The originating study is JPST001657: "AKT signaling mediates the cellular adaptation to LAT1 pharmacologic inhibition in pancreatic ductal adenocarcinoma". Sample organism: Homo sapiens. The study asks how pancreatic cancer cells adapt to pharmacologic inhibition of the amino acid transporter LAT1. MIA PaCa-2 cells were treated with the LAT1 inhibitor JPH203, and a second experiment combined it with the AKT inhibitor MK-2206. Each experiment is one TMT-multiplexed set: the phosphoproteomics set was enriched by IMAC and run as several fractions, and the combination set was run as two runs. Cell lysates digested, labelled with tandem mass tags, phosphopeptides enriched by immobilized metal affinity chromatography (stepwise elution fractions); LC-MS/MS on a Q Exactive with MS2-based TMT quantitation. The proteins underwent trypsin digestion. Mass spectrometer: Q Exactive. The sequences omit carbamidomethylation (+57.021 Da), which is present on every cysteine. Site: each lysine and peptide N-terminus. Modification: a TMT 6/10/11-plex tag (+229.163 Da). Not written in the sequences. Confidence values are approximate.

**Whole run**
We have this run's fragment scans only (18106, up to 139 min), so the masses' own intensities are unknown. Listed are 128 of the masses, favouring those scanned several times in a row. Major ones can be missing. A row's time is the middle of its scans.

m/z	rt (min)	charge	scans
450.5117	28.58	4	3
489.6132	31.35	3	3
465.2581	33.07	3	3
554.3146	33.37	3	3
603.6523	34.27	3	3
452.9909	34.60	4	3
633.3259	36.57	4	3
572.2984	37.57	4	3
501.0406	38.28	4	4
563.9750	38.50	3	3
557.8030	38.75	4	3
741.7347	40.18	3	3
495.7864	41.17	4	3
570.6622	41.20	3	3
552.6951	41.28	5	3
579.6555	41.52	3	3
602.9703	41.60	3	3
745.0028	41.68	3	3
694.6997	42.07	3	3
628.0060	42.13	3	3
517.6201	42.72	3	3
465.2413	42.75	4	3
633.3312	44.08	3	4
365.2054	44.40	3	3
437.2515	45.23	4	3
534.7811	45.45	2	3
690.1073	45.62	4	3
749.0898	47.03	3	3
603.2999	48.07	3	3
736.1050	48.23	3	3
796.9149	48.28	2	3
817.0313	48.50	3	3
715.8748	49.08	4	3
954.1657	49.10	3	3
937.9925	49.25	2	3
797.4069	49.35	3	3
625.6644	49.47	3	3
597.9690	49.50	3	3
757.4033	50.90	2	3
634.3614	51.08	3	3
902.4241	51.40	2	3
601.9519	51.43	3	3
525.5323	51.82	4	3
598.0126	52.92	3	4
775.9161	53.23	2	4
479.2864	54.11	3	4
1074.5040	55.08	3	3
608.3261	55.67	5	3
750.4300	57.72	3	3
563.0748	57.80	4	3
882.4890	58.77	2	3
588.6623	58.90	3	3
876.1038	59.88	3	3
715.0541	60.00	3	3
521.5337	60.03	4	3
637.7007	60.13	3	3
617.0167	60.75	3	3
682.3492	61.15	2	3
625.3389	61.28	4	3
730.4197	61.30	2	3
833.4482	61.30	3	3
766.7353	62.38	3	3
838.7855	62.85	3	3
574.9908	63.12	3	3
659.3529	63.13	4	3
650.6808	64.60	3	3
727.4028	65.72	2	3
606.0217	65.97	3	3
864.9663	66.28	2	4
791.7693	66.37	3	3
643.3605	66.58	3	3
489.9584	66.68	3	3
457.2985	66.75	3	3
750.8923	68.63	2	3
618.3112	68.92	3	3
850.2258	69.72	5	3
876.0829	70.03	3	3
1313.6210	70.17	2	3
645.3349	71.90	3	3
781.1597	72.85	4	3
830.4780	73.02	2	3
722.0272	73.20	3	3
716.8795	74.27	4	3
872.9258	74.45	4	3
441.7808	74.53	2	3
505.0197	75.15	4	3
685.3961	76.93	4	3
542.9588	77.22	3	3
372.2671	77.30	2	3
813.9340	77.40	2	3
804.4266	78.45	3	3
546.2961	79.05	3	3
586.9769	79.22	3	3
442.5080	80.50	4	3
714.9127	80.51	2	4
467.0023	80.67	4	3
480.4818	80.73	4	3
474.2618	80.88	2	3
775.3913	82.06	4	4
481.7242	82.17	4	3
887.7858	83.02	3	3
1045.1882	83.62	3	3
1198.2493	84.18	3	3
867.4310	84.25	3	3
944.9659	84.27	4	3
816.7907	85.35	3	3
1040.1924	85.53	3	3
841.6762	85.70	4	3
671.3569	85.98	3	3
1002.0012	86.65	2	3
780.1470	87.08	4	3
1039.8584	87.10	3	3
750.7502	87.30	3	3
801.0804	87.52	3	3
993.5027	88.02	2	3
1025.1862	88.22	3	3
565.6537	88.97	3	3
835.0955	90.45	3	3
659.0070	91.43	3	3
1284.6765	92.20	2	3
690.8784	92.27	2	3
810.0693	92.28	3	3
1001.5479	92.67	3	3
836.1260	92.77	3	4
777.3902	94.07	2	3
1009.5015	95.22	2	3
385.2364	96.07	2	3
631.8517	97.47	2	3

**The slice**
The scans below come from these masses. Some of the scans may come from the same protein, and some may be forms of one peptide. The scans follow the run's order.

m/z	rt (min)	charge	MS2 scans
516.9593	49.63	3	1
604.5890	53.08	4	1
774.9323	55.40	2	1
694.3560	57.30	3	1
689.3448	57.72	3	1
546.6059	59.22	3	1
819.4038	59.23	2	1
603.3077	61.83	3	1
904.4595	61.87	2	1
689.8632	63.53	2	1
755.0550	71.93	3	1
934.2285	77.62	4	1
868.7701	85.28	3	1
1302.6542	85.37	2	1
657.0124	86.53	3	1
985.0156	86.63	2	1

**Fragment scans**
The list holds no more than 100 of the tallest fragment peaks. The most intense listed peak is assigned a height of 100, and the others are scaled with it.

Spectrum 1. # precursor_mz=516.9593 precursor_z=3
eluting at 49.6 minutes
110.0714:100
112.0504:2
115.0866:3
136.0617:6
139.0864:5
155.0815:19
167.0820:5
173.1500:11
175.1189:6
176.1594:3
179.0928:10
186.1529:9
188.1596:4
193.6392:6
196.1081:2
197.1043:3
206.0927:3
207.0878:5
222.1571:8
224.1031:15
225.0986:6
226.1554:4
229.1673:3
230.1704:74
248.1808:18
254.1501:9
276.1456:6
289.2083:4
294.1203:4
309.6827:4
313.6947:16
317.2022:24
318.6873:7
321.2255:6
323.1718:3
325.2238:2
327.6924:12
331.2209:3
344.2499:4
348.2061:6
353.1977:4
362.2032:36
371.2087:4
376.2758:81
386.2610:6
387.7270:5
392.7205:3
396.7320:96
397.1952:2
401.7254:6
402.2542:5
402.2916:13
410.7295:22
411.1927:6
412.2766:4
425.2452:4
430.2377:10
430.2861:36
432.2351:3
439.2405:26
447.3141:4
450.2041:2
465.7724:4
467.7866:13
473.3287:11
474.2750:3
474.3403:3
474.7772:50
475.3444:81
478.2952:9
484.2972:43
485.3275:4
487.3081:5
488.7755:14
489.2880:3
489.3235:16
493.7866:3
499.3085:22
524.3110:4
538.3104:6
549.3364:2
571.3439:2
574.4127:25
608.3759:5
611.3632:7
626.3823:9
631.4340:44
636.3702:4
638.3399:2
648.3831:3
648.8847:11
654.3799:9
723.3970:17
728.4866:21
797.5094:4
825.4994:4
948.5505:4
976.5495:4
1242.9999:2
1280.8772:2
Possible identities:
* SLSHS(+79.97)PGVVK - high
Protein: Protein phosphatase Slingshot homolog 2 (SSH2, Q76I76)
Interpreted peaks:
  110.0714 imm H
  475.3444 y2
  376.2758 y1
  230.1704 tag ion
  631.4340 y4
  484.2972 prec-H3PO4^3
  362.2032 b5-H3PO4^2
  430.2861 b2
  439.2405 b7-H3PO4^2
  574.4127 y3
  317.2022 b1
  499.3085 b3-H2O
  410.7295 b6-H3PO4^2
  728.4866 y5
  155.0815 internal PG
  723.3970 b5-H3PO4
  489.3235 a3
  488.7755 b8-H3PO4^2
  467.7866 y7-H3PO4^2
  402.2916 a2
  327.6924 b4^2
  626.3823 a4
  654.3799 b4
  254.1501 internal PGV
  318.6873 b4-H2O^2
  538.3104 b9-H3PO4^2
  411.1927 b5^2
  225.0986 internal SH
  207.0878 internal SH-H2O
  289.2083 a1
  412.2766 b2-H2O
  636.3702 b4-H2O
  976.5495 b8-H3PO4
  797.5094 y6-H3PO4
  197.1043 internal SH-CO

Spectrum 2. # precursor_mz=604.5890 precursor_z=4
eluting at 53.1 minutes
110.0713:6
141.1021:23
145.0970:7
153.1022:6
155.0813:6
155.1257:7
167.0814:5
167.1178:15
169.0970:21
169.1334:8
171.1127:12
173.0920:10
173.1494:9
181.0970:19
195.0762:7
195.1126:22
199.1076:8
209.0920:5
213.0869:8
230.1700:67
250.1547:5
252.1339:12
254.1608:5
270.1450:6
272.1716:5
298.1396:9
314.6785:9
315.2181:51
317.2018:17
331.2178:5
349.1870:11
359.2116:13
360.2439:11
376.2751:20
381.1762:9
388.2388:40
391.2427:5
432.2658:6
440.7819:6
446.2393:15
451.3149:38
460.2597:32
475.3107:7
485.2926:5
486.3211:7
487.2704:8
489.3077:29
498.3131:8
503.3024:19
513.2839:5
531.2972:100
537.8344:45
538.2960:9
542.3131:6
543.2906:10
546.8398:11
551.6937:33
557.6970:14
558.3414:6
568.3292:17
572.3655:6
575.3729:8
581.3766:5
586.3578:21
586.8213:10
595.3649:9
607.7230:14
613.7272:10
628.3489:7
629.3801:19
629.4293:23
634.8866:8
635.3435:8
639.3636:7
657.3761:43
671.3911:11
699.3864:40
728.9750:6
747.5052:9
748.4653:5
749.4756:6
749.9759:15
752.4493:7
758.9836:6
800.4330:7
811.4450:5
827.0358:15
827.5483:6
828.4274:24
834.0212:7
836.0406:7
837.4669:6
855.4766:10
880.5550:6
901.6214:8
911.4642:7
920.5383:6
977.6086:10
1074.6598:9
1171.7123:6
Possible identities:
* SAPTAPTPPPPPPPAT(+79.97)PRK - high
Protein: Zinc finger MYM-type protein 3 (ZMYM3, Q14202)
Interpreted peaks:
  230.1700 tag ion
  315.2181 y3^2
  537.8344 y8-H3PO4^2
  657.3761 b5
  388.2388 b2
  489.3077 y7-H3PO4^2
  629.4293 y3
  586.3578 y9-H3PO4^2
  376.2751 y1
  629.3801 a5
  568.3292 b4-H2O
  317.2018 b1
  252.1339 internal APT-H2O
  360.2439 a2
  977.6086 y7-H3PO4
  586.8213 y8^2
  855.4766 b7
  538.2960 y7^2
  1074.6598 y8-H3PO4
  634.8866 y10-H3PO4^2
  635.3435 y9^2
  639.3636 b5-H2O
  837.4669 b7-H2O
  880.5550 y6-H3PO4
  270.1450 internal APT
  440.7819 y6-H3PO4^2
  1171.7123 y9-H3PO4
  485.2926 b3

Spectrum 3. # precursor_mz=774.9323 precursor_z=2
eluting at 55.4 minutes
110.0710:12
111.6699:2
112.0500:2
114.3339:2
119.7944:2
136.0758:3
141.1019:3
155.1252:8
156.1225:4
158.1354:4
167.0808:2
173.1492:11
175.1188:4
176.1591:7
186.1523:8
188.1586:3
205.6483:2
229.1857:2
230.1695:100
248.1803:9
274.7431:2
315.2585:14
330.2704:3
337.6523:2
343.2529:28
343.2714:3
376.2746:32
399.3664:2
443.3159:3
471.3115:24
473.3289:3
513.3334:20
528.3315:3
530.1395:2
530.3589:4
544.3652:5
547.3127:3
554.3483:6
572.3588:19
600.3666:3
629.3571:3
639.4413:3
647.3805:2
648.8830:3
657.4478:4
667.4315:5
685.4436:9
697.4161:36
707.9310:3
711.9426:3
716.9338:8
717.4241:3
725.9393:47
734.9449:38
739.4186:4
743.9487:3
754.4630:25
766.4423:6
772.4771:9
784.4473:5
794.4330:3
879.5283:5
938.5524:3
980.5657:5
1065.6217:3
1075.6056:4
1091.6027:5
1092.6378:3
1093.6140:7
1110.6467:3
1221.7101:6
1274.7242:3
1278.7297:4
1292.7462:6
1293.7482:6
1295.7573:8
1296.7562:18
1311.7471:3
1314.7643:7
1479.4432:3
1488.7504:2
Possible identities:
* LQTLS(+79.97)PSHK - very high
Protein: Zinc finger C2HC domain-containing protein 1A (ZC2HC1A, Q96GY0)
Interpreted peaks:
  230.1695 tag ion
  725.9393 prec-H3PO4^2
  697.4161 y4
  376.2746 y1
  343.2529 b1
  754.4630 b5-H3PO4
  471.3115 b2
  513.3334 y2
  572.3588 b3
  315.2585 a1
  110.0710 imm H
  685.4436 b4
  766.4423 y5-H3PO4
  554.3483 b3-H2O
  544.3652 a3
  667.4315 b4-H2O
  980.5657 y7-H3PO4
  879.5283 y6-H3PO4
  1075.6056 b8-H3PO4
  657.4478 a4
  600.3666 y3
  938.5524 b7-H3PO4
  443.3159 a2

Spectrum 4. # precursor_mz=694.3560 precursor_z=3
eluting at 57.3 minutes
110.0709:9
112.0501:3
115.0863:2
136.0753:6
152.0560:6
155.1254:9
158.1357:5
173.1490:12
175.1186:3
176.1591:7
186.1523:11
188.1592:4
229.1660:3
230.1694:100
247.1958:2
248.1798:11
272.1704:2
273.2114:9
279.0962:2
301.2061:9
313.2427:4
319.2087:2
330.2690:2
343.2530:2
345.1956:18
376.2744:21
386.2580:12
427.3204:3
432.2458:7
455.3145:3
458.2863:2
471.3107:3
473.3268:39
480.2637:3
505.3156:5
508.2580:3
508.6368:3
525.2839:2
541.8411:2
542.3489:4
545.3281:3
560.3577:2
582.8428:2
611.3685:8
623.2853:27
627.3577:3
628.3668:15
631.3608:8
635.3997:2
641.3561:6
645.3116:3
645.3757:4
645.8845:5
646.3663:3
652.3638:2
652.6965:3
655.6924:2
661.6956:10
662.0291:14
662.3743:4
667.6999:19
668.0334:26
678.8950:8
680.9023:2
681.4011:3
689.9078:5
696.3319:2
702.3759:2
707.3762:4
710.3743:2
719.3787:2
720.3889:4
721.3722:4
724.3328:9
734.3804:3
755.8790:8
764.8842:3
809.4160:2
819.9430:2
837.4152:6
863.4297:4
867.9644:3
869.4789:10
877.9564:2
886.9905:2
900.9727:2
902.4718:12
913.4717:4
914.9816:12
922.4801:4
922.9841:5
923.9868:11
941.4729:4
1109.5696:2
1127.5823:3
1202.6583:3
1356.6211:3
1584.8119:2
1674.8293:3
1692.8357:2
Possible identities:
* DYDTLSKCS(+79.97)PK - high
* DYDTLS(+79.97)KCSPK - very low
Positional isomers that this scan does not fully resolve.
Protein: BAR/IMD domain-containing adapter protein 2-like 1 (BAIAP2L1, Q9UHR4)
Interpreted peaks under the best match:
  230.1694 tag ion
  473.3268 y2
  623.2853 b3
  376.2744 y1
  345.1956 b1
  662.0291 prec-H3PO4^3 isotope
  661.6956 prec-H3PO4^3
  724.3328 b4
  755.8790 b9-H3PO4^2
  837.4152 b5
  136.0753 imm Y
  641.3561 b7^2
  542.3489 y3-H3PO4
  721.3722 b8^2
  508.2580 b2
  455.3145 y2-H2O
  480.2637 a2
  681.4011 y8-H3PO4^2 isotope
  809.4160 a5
  702.3759 y4-H3PO4
  819.9430 y10-H3PO4^2
  680.9023 y8-H3PO4^2

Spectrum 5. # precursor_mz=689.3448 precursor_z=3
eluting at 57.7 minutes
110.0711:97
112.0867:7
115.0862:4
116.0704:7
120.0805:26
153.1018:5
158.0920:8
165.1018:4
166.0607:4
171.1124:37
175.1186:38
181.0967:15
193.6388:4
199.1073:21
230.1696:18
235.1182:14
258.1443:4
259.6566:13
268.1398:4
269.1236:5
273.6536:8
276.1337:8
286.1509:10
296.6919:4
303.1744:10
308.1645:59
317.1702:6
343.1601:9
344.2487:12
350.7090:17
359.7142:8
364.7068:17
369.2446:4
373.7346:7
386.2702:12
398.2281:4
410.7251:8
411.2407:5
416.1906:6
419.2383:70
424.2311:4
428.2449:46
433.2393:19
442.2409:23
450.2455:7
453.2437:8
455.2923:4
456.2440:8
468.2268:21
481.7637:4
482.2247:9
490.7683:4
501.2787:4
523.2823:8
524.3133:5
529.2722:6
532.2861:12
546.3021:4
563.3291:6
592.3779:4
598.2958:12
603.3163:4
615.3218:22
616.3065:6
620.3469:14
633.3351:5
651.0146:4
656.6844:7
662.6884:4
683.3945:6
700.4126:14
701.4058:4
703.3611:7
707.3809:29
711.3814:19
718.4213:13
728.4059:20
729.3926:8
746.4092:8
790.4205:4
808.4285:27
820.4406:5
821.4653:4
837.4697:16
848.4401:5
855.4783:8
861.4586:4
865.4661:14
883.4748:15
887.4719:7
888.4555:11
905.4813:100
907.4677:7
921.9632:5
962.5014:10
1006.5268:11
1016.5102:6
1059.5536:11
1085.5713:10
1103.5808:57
Possible identities:
* RCS(+79.97)LHPTPTSGLFQR - very high
Protein: PH domain leucine-rich repeat-containing protein phosphatase 2 (PHLPP2, Q6ZVD8)
Interpreted peaks:
  905.4813 y8
  110.0711 imm H
  308.1645 b3-H3PO4^2
  1103.5808 y10
  175.1186 y1
  171.1124 internal GL
  707.3809 y6
  808.4285 y7
  120.0805 imm F
  615.3218 b3-H3PO4
  199.1073 internal PT
  728.4059 b4-H3PO4
  433.2393 b5-H3PO4^2
  230.1696 tag ion
  364.7068 b4-H3PO4^2
  181.0967 internal PT-H2O
  235.1182 internal HP
  865.4661 b5-H3PO4
  620.3469 y5
  532.2861 b7-H3PO4^2
  386.2702 b1
  1006.5268 y9
  888.4555 y8-NH3
  286.1509 y2-NH3
  1085.5713 y10-H2O
  303.1744 y2
  482.2247 b5^2
  343.1601 internal PTSG
  158.0920 y1-NH3
  276.1337 internal FQ
  456.2440 internal PTSGL
  453.2437 y8^2
  273.6536 b2^2
  887.4719 y8-H2O
  656.6844 prec-H3PO4^3
  450.2455 y3
  703.3611 b11-H3PO4^2
  112.0867 imm R-NH3
  563.3291 y4
  529.2722 b2-NH3
  258.1443 internal SGL
  546.3021 b2
  193.6388 b1^2
  481.7637 b6-H3PO4^2
  603.3163 internal PTSGLF
  790.4205 y7-H2O

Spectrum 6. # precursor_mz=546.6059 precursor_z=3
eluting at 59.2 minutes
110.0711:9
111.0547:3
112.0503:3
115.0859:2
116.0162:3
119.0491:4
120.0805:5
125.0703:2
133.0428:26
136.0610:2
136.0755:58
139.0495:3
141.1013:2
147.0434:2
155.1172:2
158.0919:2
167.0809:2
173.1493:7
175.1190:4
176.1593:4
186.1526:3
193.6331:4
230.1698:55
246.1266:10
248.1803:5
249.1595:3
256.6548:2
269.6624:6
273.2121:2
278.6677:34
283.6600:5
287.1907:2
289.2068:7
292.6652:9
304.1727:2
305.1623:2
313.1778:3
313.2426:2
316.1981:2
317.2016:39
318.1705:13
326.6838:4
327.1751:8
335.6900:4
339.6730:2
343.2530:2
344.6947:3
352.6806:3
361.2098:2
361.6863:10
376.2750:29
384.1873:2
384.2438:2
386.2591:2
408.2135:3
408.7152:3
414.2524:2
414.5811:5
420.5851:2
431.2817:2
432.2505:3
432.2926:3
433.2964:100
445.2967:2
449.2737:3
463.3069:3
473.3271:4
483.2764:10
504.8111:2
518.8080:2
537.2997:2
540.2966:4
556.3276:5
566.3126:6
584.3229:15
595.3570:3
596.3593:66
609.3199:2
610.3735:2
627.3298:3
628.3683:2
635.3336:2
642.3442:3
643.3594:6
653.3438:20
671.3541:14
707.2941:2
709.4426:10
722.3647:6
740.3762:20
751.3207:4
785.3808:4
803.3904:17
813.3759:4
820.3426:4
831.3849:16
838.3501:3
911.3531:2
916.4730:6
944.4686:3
Possible identities:
* SPS(+79.97)TSCLYGK - moderate
* SPST(+79.97)SCLYGK - very low
Positional isomers that this scan does not fully resolve.
Protein: PH domain leucine-rich repeat-containing protein phosphatase 2 (PHLPP2, Q6ZVD8)
Interpreted peaks under the best match:
  433.2964 y2
  596.3593 y3
  136.0755 imm Y
  230.1698 tag ion
  317.2016 b1
  376.2750 y1
  133.0428 imm C(cam)
  831.3849 b6-H3PO4
  584.3229 b4-H3PO4
  671.3541 b5-H3PO4
  709.4426 y4
  483.2764 b3-H3PO4
  289.2068 a1
  751.3207 b5-H2O
  944.4686 b7-H3PO4
  911.3531 b6-H2O
  414.2524 b2
  386.2591 a2

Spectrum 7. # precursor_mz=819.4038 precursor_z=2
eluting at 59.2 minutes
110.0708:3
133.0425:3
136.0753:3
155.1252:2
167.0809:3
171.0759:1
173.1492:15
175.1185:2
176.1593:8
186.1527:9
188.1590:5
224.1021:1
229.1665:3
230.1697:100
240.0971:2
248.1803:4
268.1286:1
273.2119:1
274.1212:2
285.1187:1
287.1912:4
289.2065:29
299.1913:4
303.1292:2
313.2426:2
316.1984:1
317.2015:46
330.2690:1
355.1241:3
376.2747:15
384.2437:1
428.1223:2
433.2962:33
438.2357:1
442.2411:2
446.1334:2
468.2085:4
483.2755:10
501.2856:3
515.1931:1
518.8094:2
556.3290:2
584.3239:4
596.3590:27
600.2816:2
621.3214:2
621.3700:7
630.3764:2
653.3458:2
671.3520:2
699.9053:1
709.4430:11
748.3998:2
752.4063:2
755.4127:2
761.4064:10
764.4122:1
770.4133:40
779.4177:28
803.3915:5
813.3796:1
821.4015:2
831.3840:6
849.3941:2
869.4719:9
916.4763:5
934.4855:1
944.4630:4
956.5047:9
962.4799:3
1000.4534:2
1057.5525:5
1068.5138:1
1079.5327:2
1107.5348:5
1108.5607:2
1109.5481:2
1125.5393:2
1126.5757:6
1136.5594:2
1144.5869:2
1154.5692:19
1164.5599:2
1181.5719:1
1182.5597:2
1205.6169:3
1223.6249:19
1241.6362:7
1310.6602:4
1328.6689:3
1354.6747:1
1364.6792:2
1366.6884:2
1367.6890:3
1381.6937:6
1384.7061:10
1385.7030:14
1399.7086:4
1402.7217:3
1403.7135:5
Possible identities:
* S(+79.97)PSTSCLYGK - moderate
* SPS(+79.97)TSCLYGK - very low
* SPST(+79.97)SCLYGK - very low
Positional isomers that this scan does not fully resolve.
Protein: PH domain leucine-rich repeat-containing protein phosphatase 2 (PHLPP2, Q6ZVD8)
Interpreted peaks under the best match:
  230.1697 tag ion
  770.4133 prec-H3PO4^2
  433.2962 y2
  596.3590 y3
  1223.6249 y9-H2O
  376.2747 y1
  709.4430 y4
  483.2755 b3-H3PO4
  956.5047 y6
  869.4719 y5
  1241.6362 y9
  831.3840 b6-H3PO4
  1126.5757 y8-H2O
  1057.5525 y7
  1107.5348 b8-H3PO4
  944.4630 b7-H3PO4
  584.3239 b4-H3PO4
  133.0425 imm C(cam)
  136.0753 imm Y
  621.3214 y9^2
  671.3520 b5-H3PO4
  1144.5869 y8
  1164.5599 b9-H3PO4

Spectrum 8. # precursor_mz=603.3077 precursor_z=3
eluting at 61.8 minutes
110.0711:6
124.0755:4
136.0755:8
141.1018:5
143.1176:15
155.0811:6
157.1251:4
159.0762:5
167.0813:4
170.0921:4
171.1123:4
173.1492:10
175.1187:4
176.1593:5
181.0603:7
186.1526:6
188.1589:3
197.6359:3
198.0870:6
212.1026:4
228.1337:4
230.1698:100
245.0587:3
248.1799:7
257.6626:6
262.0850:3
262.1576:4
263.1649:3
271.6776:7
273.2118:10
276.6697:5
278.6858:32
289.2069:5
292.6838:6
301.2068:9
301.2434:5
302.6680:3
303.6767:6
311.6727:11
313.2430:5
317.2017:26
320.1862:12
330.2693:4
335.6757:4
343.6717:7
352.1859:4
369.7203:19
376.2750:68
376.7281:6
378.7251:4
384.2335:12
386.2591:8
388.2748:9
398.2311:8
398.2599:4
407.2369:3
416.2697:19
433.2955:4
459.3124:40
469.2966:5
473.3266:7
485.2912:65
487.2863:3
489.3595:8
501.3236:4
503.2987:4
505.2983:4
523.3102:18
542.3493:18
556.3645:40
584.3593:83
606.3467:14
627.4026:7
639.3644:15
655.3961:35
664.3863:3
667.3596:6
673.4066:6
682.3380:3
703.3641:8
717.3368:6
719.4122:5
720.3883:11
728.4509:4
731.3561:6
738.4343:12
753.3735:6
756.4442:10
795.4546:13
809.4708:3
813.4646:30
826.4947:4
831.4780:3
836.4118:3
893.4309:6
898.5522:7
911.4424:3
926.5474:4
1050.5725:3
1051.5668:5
Possible identities:
* SVS(+79.97)VATGLNM(+15.99)M(+15.99)K - very high
Protein: BAR/IMD domain-containing adapter protein 2-like 1 (BAIAP2L1, Q9UHR4)
Interpreted peaks:
  230.1698 tag ion
  584.3593 b4-H3PO4
  376.2750 y1
  485.2912 b3-H3PO4
  459.3124 y2-CH4SO
  655.3961 b5-H3PO4
  813.4646 b7-H3PO4
  317.2017 b1
  416.2697 b2
  523.3102 y2
  606.3467 y3-CH4SO
  720.3883 y4-CH4SO
  756.4442 b6-H3PO4
  388.2748 a2
  893.4309 b7-H2O
  753.3735 b5
  303.6767 y3-CH4SO^2
  289.2069 a1
  926.5474 b8-H3PO4
  262.1576 y2^2
  335.6757 y3^2
  505.2983 y2-H2O
  398.2599 b2-H2O
  836.4118 b6-H2O
  682.3380 b4
  911.4424 b7

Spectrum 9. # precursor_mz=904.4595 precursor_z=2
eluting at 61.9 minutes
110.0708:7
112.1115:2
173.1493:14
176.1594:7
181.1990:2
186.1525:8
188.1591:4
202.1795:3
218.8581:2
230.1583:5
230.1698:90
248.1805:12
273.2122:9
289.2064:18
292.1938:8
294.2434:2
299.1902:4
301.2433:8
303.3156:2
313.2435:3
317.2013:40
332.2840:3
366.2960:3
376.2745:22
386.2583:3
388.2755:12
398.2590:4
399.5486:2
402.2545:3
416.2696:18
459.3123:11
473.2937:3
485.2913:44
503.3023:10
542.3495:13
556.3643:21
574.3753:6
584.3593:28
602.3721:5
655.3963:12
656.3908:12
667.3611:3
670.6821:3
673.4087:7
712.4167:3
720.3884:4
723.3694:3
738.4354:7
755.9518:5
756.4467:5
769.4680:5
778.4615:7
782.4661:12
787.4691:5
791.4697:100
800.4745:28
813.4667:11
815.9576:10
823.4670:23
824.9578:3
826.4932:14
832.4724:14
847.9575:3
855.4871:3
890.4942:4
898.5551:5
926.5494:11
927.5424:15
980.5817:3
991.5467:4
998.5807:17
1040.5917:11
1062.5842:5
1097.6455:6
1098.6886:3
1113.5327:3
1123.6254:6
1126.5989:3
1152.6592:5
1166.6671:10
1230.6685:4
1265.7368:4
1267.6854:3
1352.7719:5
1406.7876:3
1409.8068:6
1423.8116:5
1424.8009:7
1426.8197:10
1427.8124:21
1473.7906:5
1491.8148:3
Same neutral mass as scan 8, at another charge and at about the same time. A modification may sit on another residue here, which would move the fragments between the two sites. Recurring here: that scan's b1, b2 and y1.
Possible identities:
* SVSVAT(+79.97)GLNM(+15.99)M(+15.99)K - very high
Protein: BAR/IMD domain-containing adapter protein 2-like 1 (BAIAP2L1, Q9UHR4)
Interpreted peaks:
  230.1698 tag ion
  485.2913 b3-H2O
  317.2013 b1
  584.3593 b4-H2O
  376.2745 y1
  416.2696 b2
  289.2064 a1
  655.3963 b5-H2O
  388.2755 a2
  813.4667 b7-H3PO4
  926.5494 b8-H3PO4
  459.3123 y2-CH4SO
  1040.5917 b9-H3PO4
  503.3023 b3
  673.4087 b5
  574.3753 a4
  756.4467 b6-H3PO4
  602.3721 b4
  890.4942 y6-CH4SO
  720.3884 y4-CH4SO
  398.2590 b2-H2O

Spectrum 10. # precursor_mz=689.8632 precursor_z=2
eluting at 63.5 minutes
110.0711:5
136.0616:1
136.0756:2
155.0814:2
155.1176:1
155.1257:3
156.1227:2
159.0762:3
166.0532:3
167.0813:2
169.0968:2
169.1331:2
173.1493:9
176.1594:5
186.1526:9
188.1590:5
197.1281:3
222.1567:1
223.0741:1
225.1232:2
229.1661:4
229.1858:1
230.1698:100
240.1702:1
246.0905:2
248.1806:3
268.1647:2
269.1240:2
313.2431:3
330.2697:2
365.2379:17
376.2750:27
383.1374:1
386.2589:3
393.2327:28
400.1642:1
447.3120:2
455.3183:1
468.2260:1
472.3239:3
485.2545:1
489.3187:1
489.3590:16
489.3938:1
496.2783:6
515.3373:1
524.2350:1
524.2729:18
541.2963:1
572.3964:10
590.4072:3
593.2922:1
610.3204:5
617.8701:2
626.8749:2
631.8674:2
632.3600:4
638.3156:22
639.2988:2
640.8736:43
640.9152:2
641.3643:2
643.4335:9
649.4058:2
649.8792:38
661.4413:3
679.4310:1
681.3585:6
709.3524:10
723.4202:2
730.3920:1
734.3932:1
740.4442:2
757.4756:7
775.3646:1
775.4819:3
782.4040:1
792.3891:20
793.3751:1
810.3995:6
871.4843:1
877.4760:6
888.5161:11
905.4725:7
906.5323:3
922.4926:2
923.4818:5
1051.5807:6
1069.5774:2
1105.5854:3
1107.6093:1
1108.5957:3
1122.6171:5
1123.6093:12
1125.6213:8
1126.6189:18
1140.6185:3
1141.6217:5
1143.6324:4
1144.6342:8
Possible identities:
* YMNAT(+79.97)LK - very high
Protein: BAR/IMD domain-containing adapter protein 2-like 1 (BAIAP2L1, Q9UHR4)
Interpreted peaks:
  230.1698 tag ion
  640.8736 prec-H3PO4^2
  393.2327 b1
  376.2750 y1
  638.3156 b3
  792.3891 b5-H3PO4
  524.2729 b2
  365.2379 a1
  489.3590 y2
  888.5161 y6-H3PO4
  709.3524 b4
  572.3964 y3-H3PO4
  643.4335 y4-H3PO4
  757.4756 y5-H3PO4
  905.4725 b6-H3PO4
  681.3585 a4
  496.2783 a2
  610.3204 a3
  136.0756 imm Y
  246.0905 internal MN

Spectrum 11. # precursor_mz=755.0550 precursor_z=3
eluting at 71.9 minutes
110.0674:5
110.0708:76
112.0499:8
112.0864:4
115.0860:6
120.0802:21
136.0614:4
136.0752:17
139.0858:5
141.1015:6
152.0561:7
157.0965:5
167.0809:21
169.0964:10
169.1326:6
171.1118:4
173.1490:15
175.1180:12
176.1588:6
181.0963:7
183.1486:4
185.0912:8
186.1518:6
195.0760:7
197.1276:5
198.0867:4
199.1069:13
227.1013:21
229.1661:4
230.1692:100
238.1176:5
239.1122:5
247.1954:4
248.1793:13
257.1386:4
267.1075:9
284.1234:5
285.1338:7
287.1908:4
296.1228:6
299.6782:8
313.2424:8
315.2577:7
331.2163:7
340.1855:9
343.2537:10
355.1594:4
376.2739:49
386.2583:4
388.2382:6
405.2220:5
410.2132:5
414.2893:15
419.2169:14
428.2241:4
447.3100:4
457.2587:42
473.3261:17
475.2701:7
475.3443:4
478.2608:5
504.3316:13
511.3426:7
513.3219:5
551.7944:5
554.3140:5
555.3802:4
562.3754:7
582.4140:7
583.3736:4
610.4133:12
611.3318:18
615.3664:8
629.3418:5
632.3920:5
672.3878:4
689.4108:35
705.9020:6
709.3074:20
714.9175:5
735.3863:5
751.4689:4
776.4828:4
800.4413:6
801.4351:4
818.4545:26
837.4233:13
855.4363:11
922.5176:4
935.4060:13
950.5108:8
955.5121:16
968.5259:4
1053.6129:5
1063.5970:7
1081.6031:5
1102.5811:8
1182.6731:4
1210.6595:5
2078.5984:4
Possible identities:
* TGS(+79.97)PGPELLFHEGQQK - very high
Protein: Zinc finger MYM-type protein 3 (ZMYM3, Q14202)
Interpreted peaks:
  230.1692 tag ion
  110.0708 imm H
  376.2739 y1
  457.2587 b3-H3PO4
  689.4108 y4
  818.4545 y5
  120.0802 imm F
  227.1013 internal PE
  709.3074 b5
  611.3318 b5-H3PO4
  955.5121 y6
  837.4233 b7-H3PO4
  504.3316 y2
  935.4060 b7
  199.1069 internal PE-CO
  267.1075 internal HE
  340.1855 internal PEL
  950.5108 b8-H3PO4
  615.3664 y3-NH3
  1102.5811 y7
  1063.5970 b9-H3PO4
  285.1338 internal FH
  331.2163 b1
  800.4413 y5-H2O
  388.2382 b2
  1210.6595 b10-H3PO4
  478.2608 y6^2
  551.7944 y7^2
  632.3920 y3
  284.1234 internal GPE
  554.3140 b4-H3PO4
  239.1122 internal HE-CO
  257.1386 internal FH-CO
  672.3878 y4-NH3
  801.4351 y5-NH3

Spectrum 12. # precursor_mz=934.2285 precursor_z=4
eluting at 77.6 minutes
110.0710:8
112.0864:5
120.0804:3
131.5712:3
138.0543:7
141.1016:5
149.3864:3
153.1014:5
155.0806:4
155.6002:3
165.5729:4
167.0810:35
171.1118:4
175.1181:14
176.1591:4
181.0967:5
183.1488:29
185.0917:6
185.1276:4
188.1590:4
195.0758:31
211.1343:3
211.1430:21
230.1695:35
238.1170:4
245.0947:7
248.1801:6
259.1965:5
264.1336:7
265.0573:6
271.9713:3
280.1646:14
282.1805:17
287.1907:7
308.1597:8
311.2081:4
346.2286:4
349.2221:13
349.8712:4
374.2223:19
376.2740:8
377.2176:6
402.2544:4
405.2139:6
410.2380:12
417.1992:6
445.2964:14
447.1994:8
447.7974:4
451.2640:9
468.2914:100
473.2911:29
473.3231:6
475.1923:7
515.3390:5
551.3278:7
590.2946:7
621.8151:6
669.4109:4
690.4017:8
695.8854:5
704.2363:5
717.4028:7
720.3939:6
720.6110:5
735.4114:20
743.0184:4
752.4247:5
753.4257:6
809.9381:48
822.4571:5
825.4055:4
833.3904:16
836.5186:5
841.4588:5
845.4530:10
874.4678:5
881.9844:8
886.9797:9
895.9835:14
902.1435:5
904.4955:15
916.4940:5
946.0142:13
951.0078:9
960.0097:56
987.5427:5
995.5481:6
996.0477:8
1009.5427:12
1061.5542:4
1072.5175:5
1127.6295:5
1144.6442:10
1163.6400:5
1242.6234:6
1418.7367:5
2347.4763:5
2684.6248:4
Possible identities:
* GSVPSPSPRPQALDATQVPS(+79.97)PLPLAQPST(+79.97)PPVR - high
Protein: Mediator of RNA polymerase II transcription subunit 26 (MED26, O95402)
Interpreted peaks:
  468.2914 y4
  960.0097 b17^2
  809.9381 b14^2
  230.1695 tag ion
  167.0810 internal PS-H2O
  473.2911 b3
  183.1488 internal PL-CO
  211.1430 internal PL
  735.4114 y7-H3PO4
  374.2223 b2
  282.1805 internal PLA
  833.3904 y7
  895.9835 b16^2
  175.1181 y1
  445.2964 a3
  410.2380 internal PQAL
  1009.5427 b18^2
  1144.6442 y11-H3PO4
  845.4530 b15^2
  951.0078 b17-H2O^2
  451.2640 y4-NH3
  886.9797 b16-H2O^2
  551.3278 y5-H3PO4
  287.1907 b1
  475.1923 internal PS(+79.97)PL
  265.0573 internal PS(+79.97)
  1242.6234 y11
  417.1992 y7^2
  621.8151 y11^2
  185.0917 internal PS
  841.4588 b7
  259.1965 a1
  695.8854 b12^2
  752.4247 b13^2
  112.0864 imm R-NH3
  346.2286 a2
  185.1276 internal AL

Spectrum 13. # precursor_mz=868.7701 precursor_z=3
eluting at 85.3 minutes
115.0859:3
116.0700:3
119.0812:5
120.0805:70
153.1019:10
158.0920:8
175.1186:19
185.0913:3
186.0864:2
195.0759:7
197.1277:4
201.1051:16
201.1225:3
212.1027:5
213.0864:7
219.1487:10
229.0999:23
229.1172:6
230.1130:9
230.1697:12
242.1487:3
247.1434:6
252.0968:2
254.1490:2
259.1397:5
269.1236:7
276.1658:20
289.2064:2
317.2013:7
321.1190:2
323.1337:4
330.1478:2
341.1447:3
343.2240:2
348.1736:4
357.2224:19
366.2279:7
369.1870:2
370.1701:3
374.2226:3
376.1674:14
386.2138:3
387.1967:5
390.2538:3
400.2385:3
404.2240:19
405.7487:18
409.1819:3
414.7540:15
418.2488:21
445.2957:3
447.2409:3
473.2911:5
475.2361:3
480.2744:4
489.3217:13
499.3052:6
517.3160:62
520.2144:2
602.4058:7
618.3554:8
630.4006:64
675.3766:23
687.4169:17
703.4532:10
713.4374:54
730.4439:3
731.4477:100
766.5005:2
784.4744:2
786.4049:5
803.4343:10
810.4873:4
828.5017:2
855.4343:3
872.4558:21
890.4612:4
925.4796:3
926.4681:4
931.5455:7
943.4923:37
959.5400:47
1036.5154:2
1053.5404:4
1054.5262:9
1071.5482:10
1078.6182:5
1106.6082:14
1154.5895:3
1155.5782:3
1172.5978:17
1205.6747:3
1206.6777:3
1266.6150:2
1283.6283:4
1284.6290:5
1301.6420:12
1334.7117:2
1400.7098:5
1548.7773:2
Possible identities:
* STVLTPMFVETQAS(+79.97)QGTLQTR - very high
Protein: DNA-dependent protein kinase catalytic subunit (PRKDC, P78527)
Interpreted peaks:
  731.4477 b5
  120.0805 imm F
  630.4006 b4
  517.3160 b3
  713.4374 b5-H2O
  959.5400 b7
  943.4923 y9-H3PO4
  675.3766 y6
  229.0999 internal PM
  872.4558 y8-H3PO4
  418.2488 b2
  276.1658 y2
  404.2240 y3
  175.1186 y1
  1172.5978 y11-H3PO4
  201.1051 internal PM-CO
  1106.6082 b8
  376.1674 internal PMF
  489.3217 a3
  1301.6420 y12-H3PO4
  230.1697 tag ion
  219.1487 internal FV-CO
  1071.5482 y10-H3PO4
  803.4343 y7
  703.4532 a5
  230.1130 internal TQ
  158.0920 y1-NH3
  618.3554 y5
  931.5455 a7
  317.2013 b1
  602.4058 a4
  499.3052 b3-H2O
  247.1434 internal FV
  229.1172 internal VE
  786.4049 y7-NH3
  259.1397 y2-NH3
  212.1027 internal TQ-H2O
  1078.6182 a8
  1400.7098 y13-H3PO4
  387.1967 y3-NH3
  810.4873 b6-H2O
  242.1487 internal LQ
  1206.6777 b9 isotope
  201.1225 internal TV
  390.2538 a2
  1205.6747 b9
  386.2138 y3-H2O
  475.2361 internal PMFV
  400.2385 b2-H2O
  828.5017 b6
  1334.7117 b10
  289.2064 a1
  330.1478 internal TPM
  186.0864 internal QG

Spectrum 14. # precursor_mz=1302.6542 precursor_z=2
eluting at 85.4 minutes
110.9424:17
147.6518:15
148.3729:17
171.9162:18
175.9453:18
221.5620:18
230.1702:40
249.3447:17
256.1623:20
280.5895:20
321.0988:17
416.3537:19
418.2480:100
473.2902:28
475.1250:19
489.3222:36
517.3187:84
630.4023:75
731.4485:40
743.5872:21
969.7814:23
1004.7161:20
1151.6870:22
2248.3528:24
The same neutral mass as scan 13, in a different charge state and at about the same time. A modification may sit on another residue here, which would move the fragments between the two sites. Shared peaks include that scan's b2, b3, b4 and b5.
Possible identities:
* STVLTPMFVETQASQGTLQT(+79.97)R - low
Protein: DNA-dependent protein kinase catalytic subunit (PRKDC, P78527), if the peptide is right
Interpreted peaks:
  418.2480 b2
  517.3187 b3
  630.4023 b4
  731.4485 b5
  230.1702 tag ion
  489.3222 a3

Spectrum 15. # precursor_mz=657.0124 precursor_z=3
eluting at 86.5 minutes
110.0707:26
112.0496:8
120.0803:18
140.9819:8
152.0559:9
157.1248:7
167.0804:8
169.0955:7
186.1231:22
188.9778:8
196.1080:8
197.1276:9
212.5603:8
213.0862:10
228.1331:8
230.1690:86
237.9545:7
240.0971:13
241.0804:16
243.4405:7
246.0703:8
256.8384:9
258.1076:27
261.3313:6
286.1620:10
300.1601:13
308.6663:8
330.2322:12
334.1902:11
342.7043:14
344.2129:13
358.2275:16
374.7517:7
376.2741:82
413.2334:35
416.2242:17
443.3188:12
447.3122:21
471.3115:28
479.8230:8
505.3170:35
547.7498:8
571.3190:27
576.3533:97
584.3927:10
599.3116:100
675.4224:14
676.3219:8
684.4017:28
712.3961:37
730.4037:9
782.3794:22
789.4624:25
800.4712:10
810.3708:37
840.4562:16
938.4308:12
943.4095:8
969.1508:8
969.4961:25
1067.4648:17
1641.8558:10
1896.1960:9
Possible identities:
* GGS(+79.97)WIQEINVAEK - very high
Protein: DNA-dependent protein kinase catalytic subunit (PRKDC, P78527)
Interpreted peaks:
  599.3116 b4-H3PO4
  576.3533 y3
  230.1690 tag ion
  376.2741 y1
  712.3961 b5-H3PO4
  810.3708 b5
  505.3170 y2
  413.2334 b3-H3PO4
  258.1076 internal QE
  571.3190 y8-H2O^2
  969.4961 b7-H3PO4
  789.4624 y5
  782.3794 a5
  1067.4648 b7
  840.4562 b6-H3PO4
  675.4224 y4
  344.2129 b2
  240.0971 internal QE-H2O
  938.4308 b6
  228.1331 internal IN

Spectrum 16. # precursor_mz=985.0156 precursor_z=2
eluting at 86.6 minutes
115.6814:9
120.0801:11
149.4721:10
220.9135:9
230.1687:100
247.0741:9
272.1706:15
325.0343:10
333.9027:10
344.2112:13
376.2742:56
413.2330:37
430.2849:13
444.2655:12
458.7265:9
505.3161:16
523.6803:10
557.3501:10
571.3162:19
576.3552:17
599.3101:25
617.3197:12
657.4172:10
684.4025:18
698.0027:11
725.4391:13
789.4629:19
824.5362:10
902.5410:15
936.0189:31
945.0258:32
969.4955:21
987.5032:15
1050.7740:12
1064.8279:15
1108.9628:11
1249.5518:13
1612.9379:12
Same neutral mass as scan 15, in a different charge state and at about the same time. Shared peaks include that scan's b2, y1, y2, y3 and y5.
Possible identities:
* GGS(+79.97)WIQEINVAEK - very high
Protein: DNA-dependent protein kinase catalytic subunit (PRKDC, P78527)
Interpreted peaks:
  230.1687 tag ion
  376.2742 y1
  413.2330 b3-H3PO4
  936.0189 prec-H3PO4^2
  599.3101 b4-H3PO4
  969.4955 b7-H3PO4
  571.3162 y8-H2O^2
  789.4629 y5
  576.3552 y3
  505.3161 y2
  902.5410 y6
  344.2112 b2

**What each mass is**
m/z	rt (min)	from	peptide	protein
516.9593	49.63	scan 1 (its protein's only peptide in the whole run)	SLSHS(+79.97)PGVVK	SSH2 (rests on one peptide)
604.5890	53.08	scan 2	SAPTAPTPPPPPPPAT(+79.97)PRK	ZMYM3
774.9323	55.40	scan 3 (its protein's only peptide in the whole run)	LQTLS(+79.97)PSHK	ZC2HC1A (rests on one peptide)
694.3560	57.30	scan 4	DYDTLSKCS(+79.97)PK (site uncertain)	BAIAP2L1
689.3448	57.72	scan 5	RCS(+79.97)LHPTPTSGLFQR	PHLPP2
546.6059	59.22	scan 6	SPS(+79.97)TSCLYGK (site uncertain)	PHLPP2
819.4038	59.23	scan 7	S(+79.97)PSTSCLYGK (site uncertain)	PHLPP2
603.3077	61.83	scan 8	SVS(+79.97)VATGLNM(+15.99)M(+15.99)K	BAIAP2L1
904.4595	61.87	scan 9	SVSVAT(+79.97)GLNM(+15.99)M(+15.99)K	BAIAP2L1
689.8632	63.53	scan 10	YMNAT(+79.97)LK	BAIAP2L1
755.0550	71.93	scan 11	TGS(+79.97)PGPELLFHEGQQK	ZMYM3
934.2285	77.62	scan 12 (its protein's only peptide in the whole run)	GSVPSPSPRPQALDATQVPS(+79.97)PLPLAQPST(+79.97)PPVR	MED26 (rests on one peptide)
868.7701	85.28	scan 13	STVLTPMFVETQAS(+79.97)QGTLQTR	PRKDC
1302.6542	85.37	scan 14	STVLTPMFVETQASQGTLQT(+79.97)R (uncertain)	PRKDC, if the peptide is right
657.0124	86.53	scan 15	GGS(+79.97)WIQEINVAEK	PRKDC
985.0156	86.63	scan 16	GGS(+79.97)WIQEINVAEK	PRKDC

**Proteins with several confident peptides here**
- Scans 2 and 11: 2 peptides of Zinc finger MYM-type protein 3 (ZMYM3, Q14202). These scans cover residues 462-477 and 811-829 of its 1370 residues.
- Scans 4, 8, 9 and 10: 3 peptides of BAR/IMD domain-containing adapter protein 2-like 1 (BAIAP2L1, Q9UHR4). These scans cover residues 114-120, 273-283 and 329-340 of its 511 residues.
- Scans 5, 6 and 7: 2 peptides of PH domain leucine-rich repeat-containing protein phosphatase 2 (PHLPP2, Q6ZVD8). These scans cover residues 1117-1131 and 1229-1238 of its 1323 residues.
- Scans 13, 15 and 16: 2 peptides of DNA-dependent protein kinase catalytic subunit (PRKDC, P78527). These scans cover residues 2599-2619 and 4024-4036 of its 4128 residues. Scan 14 may belong here too.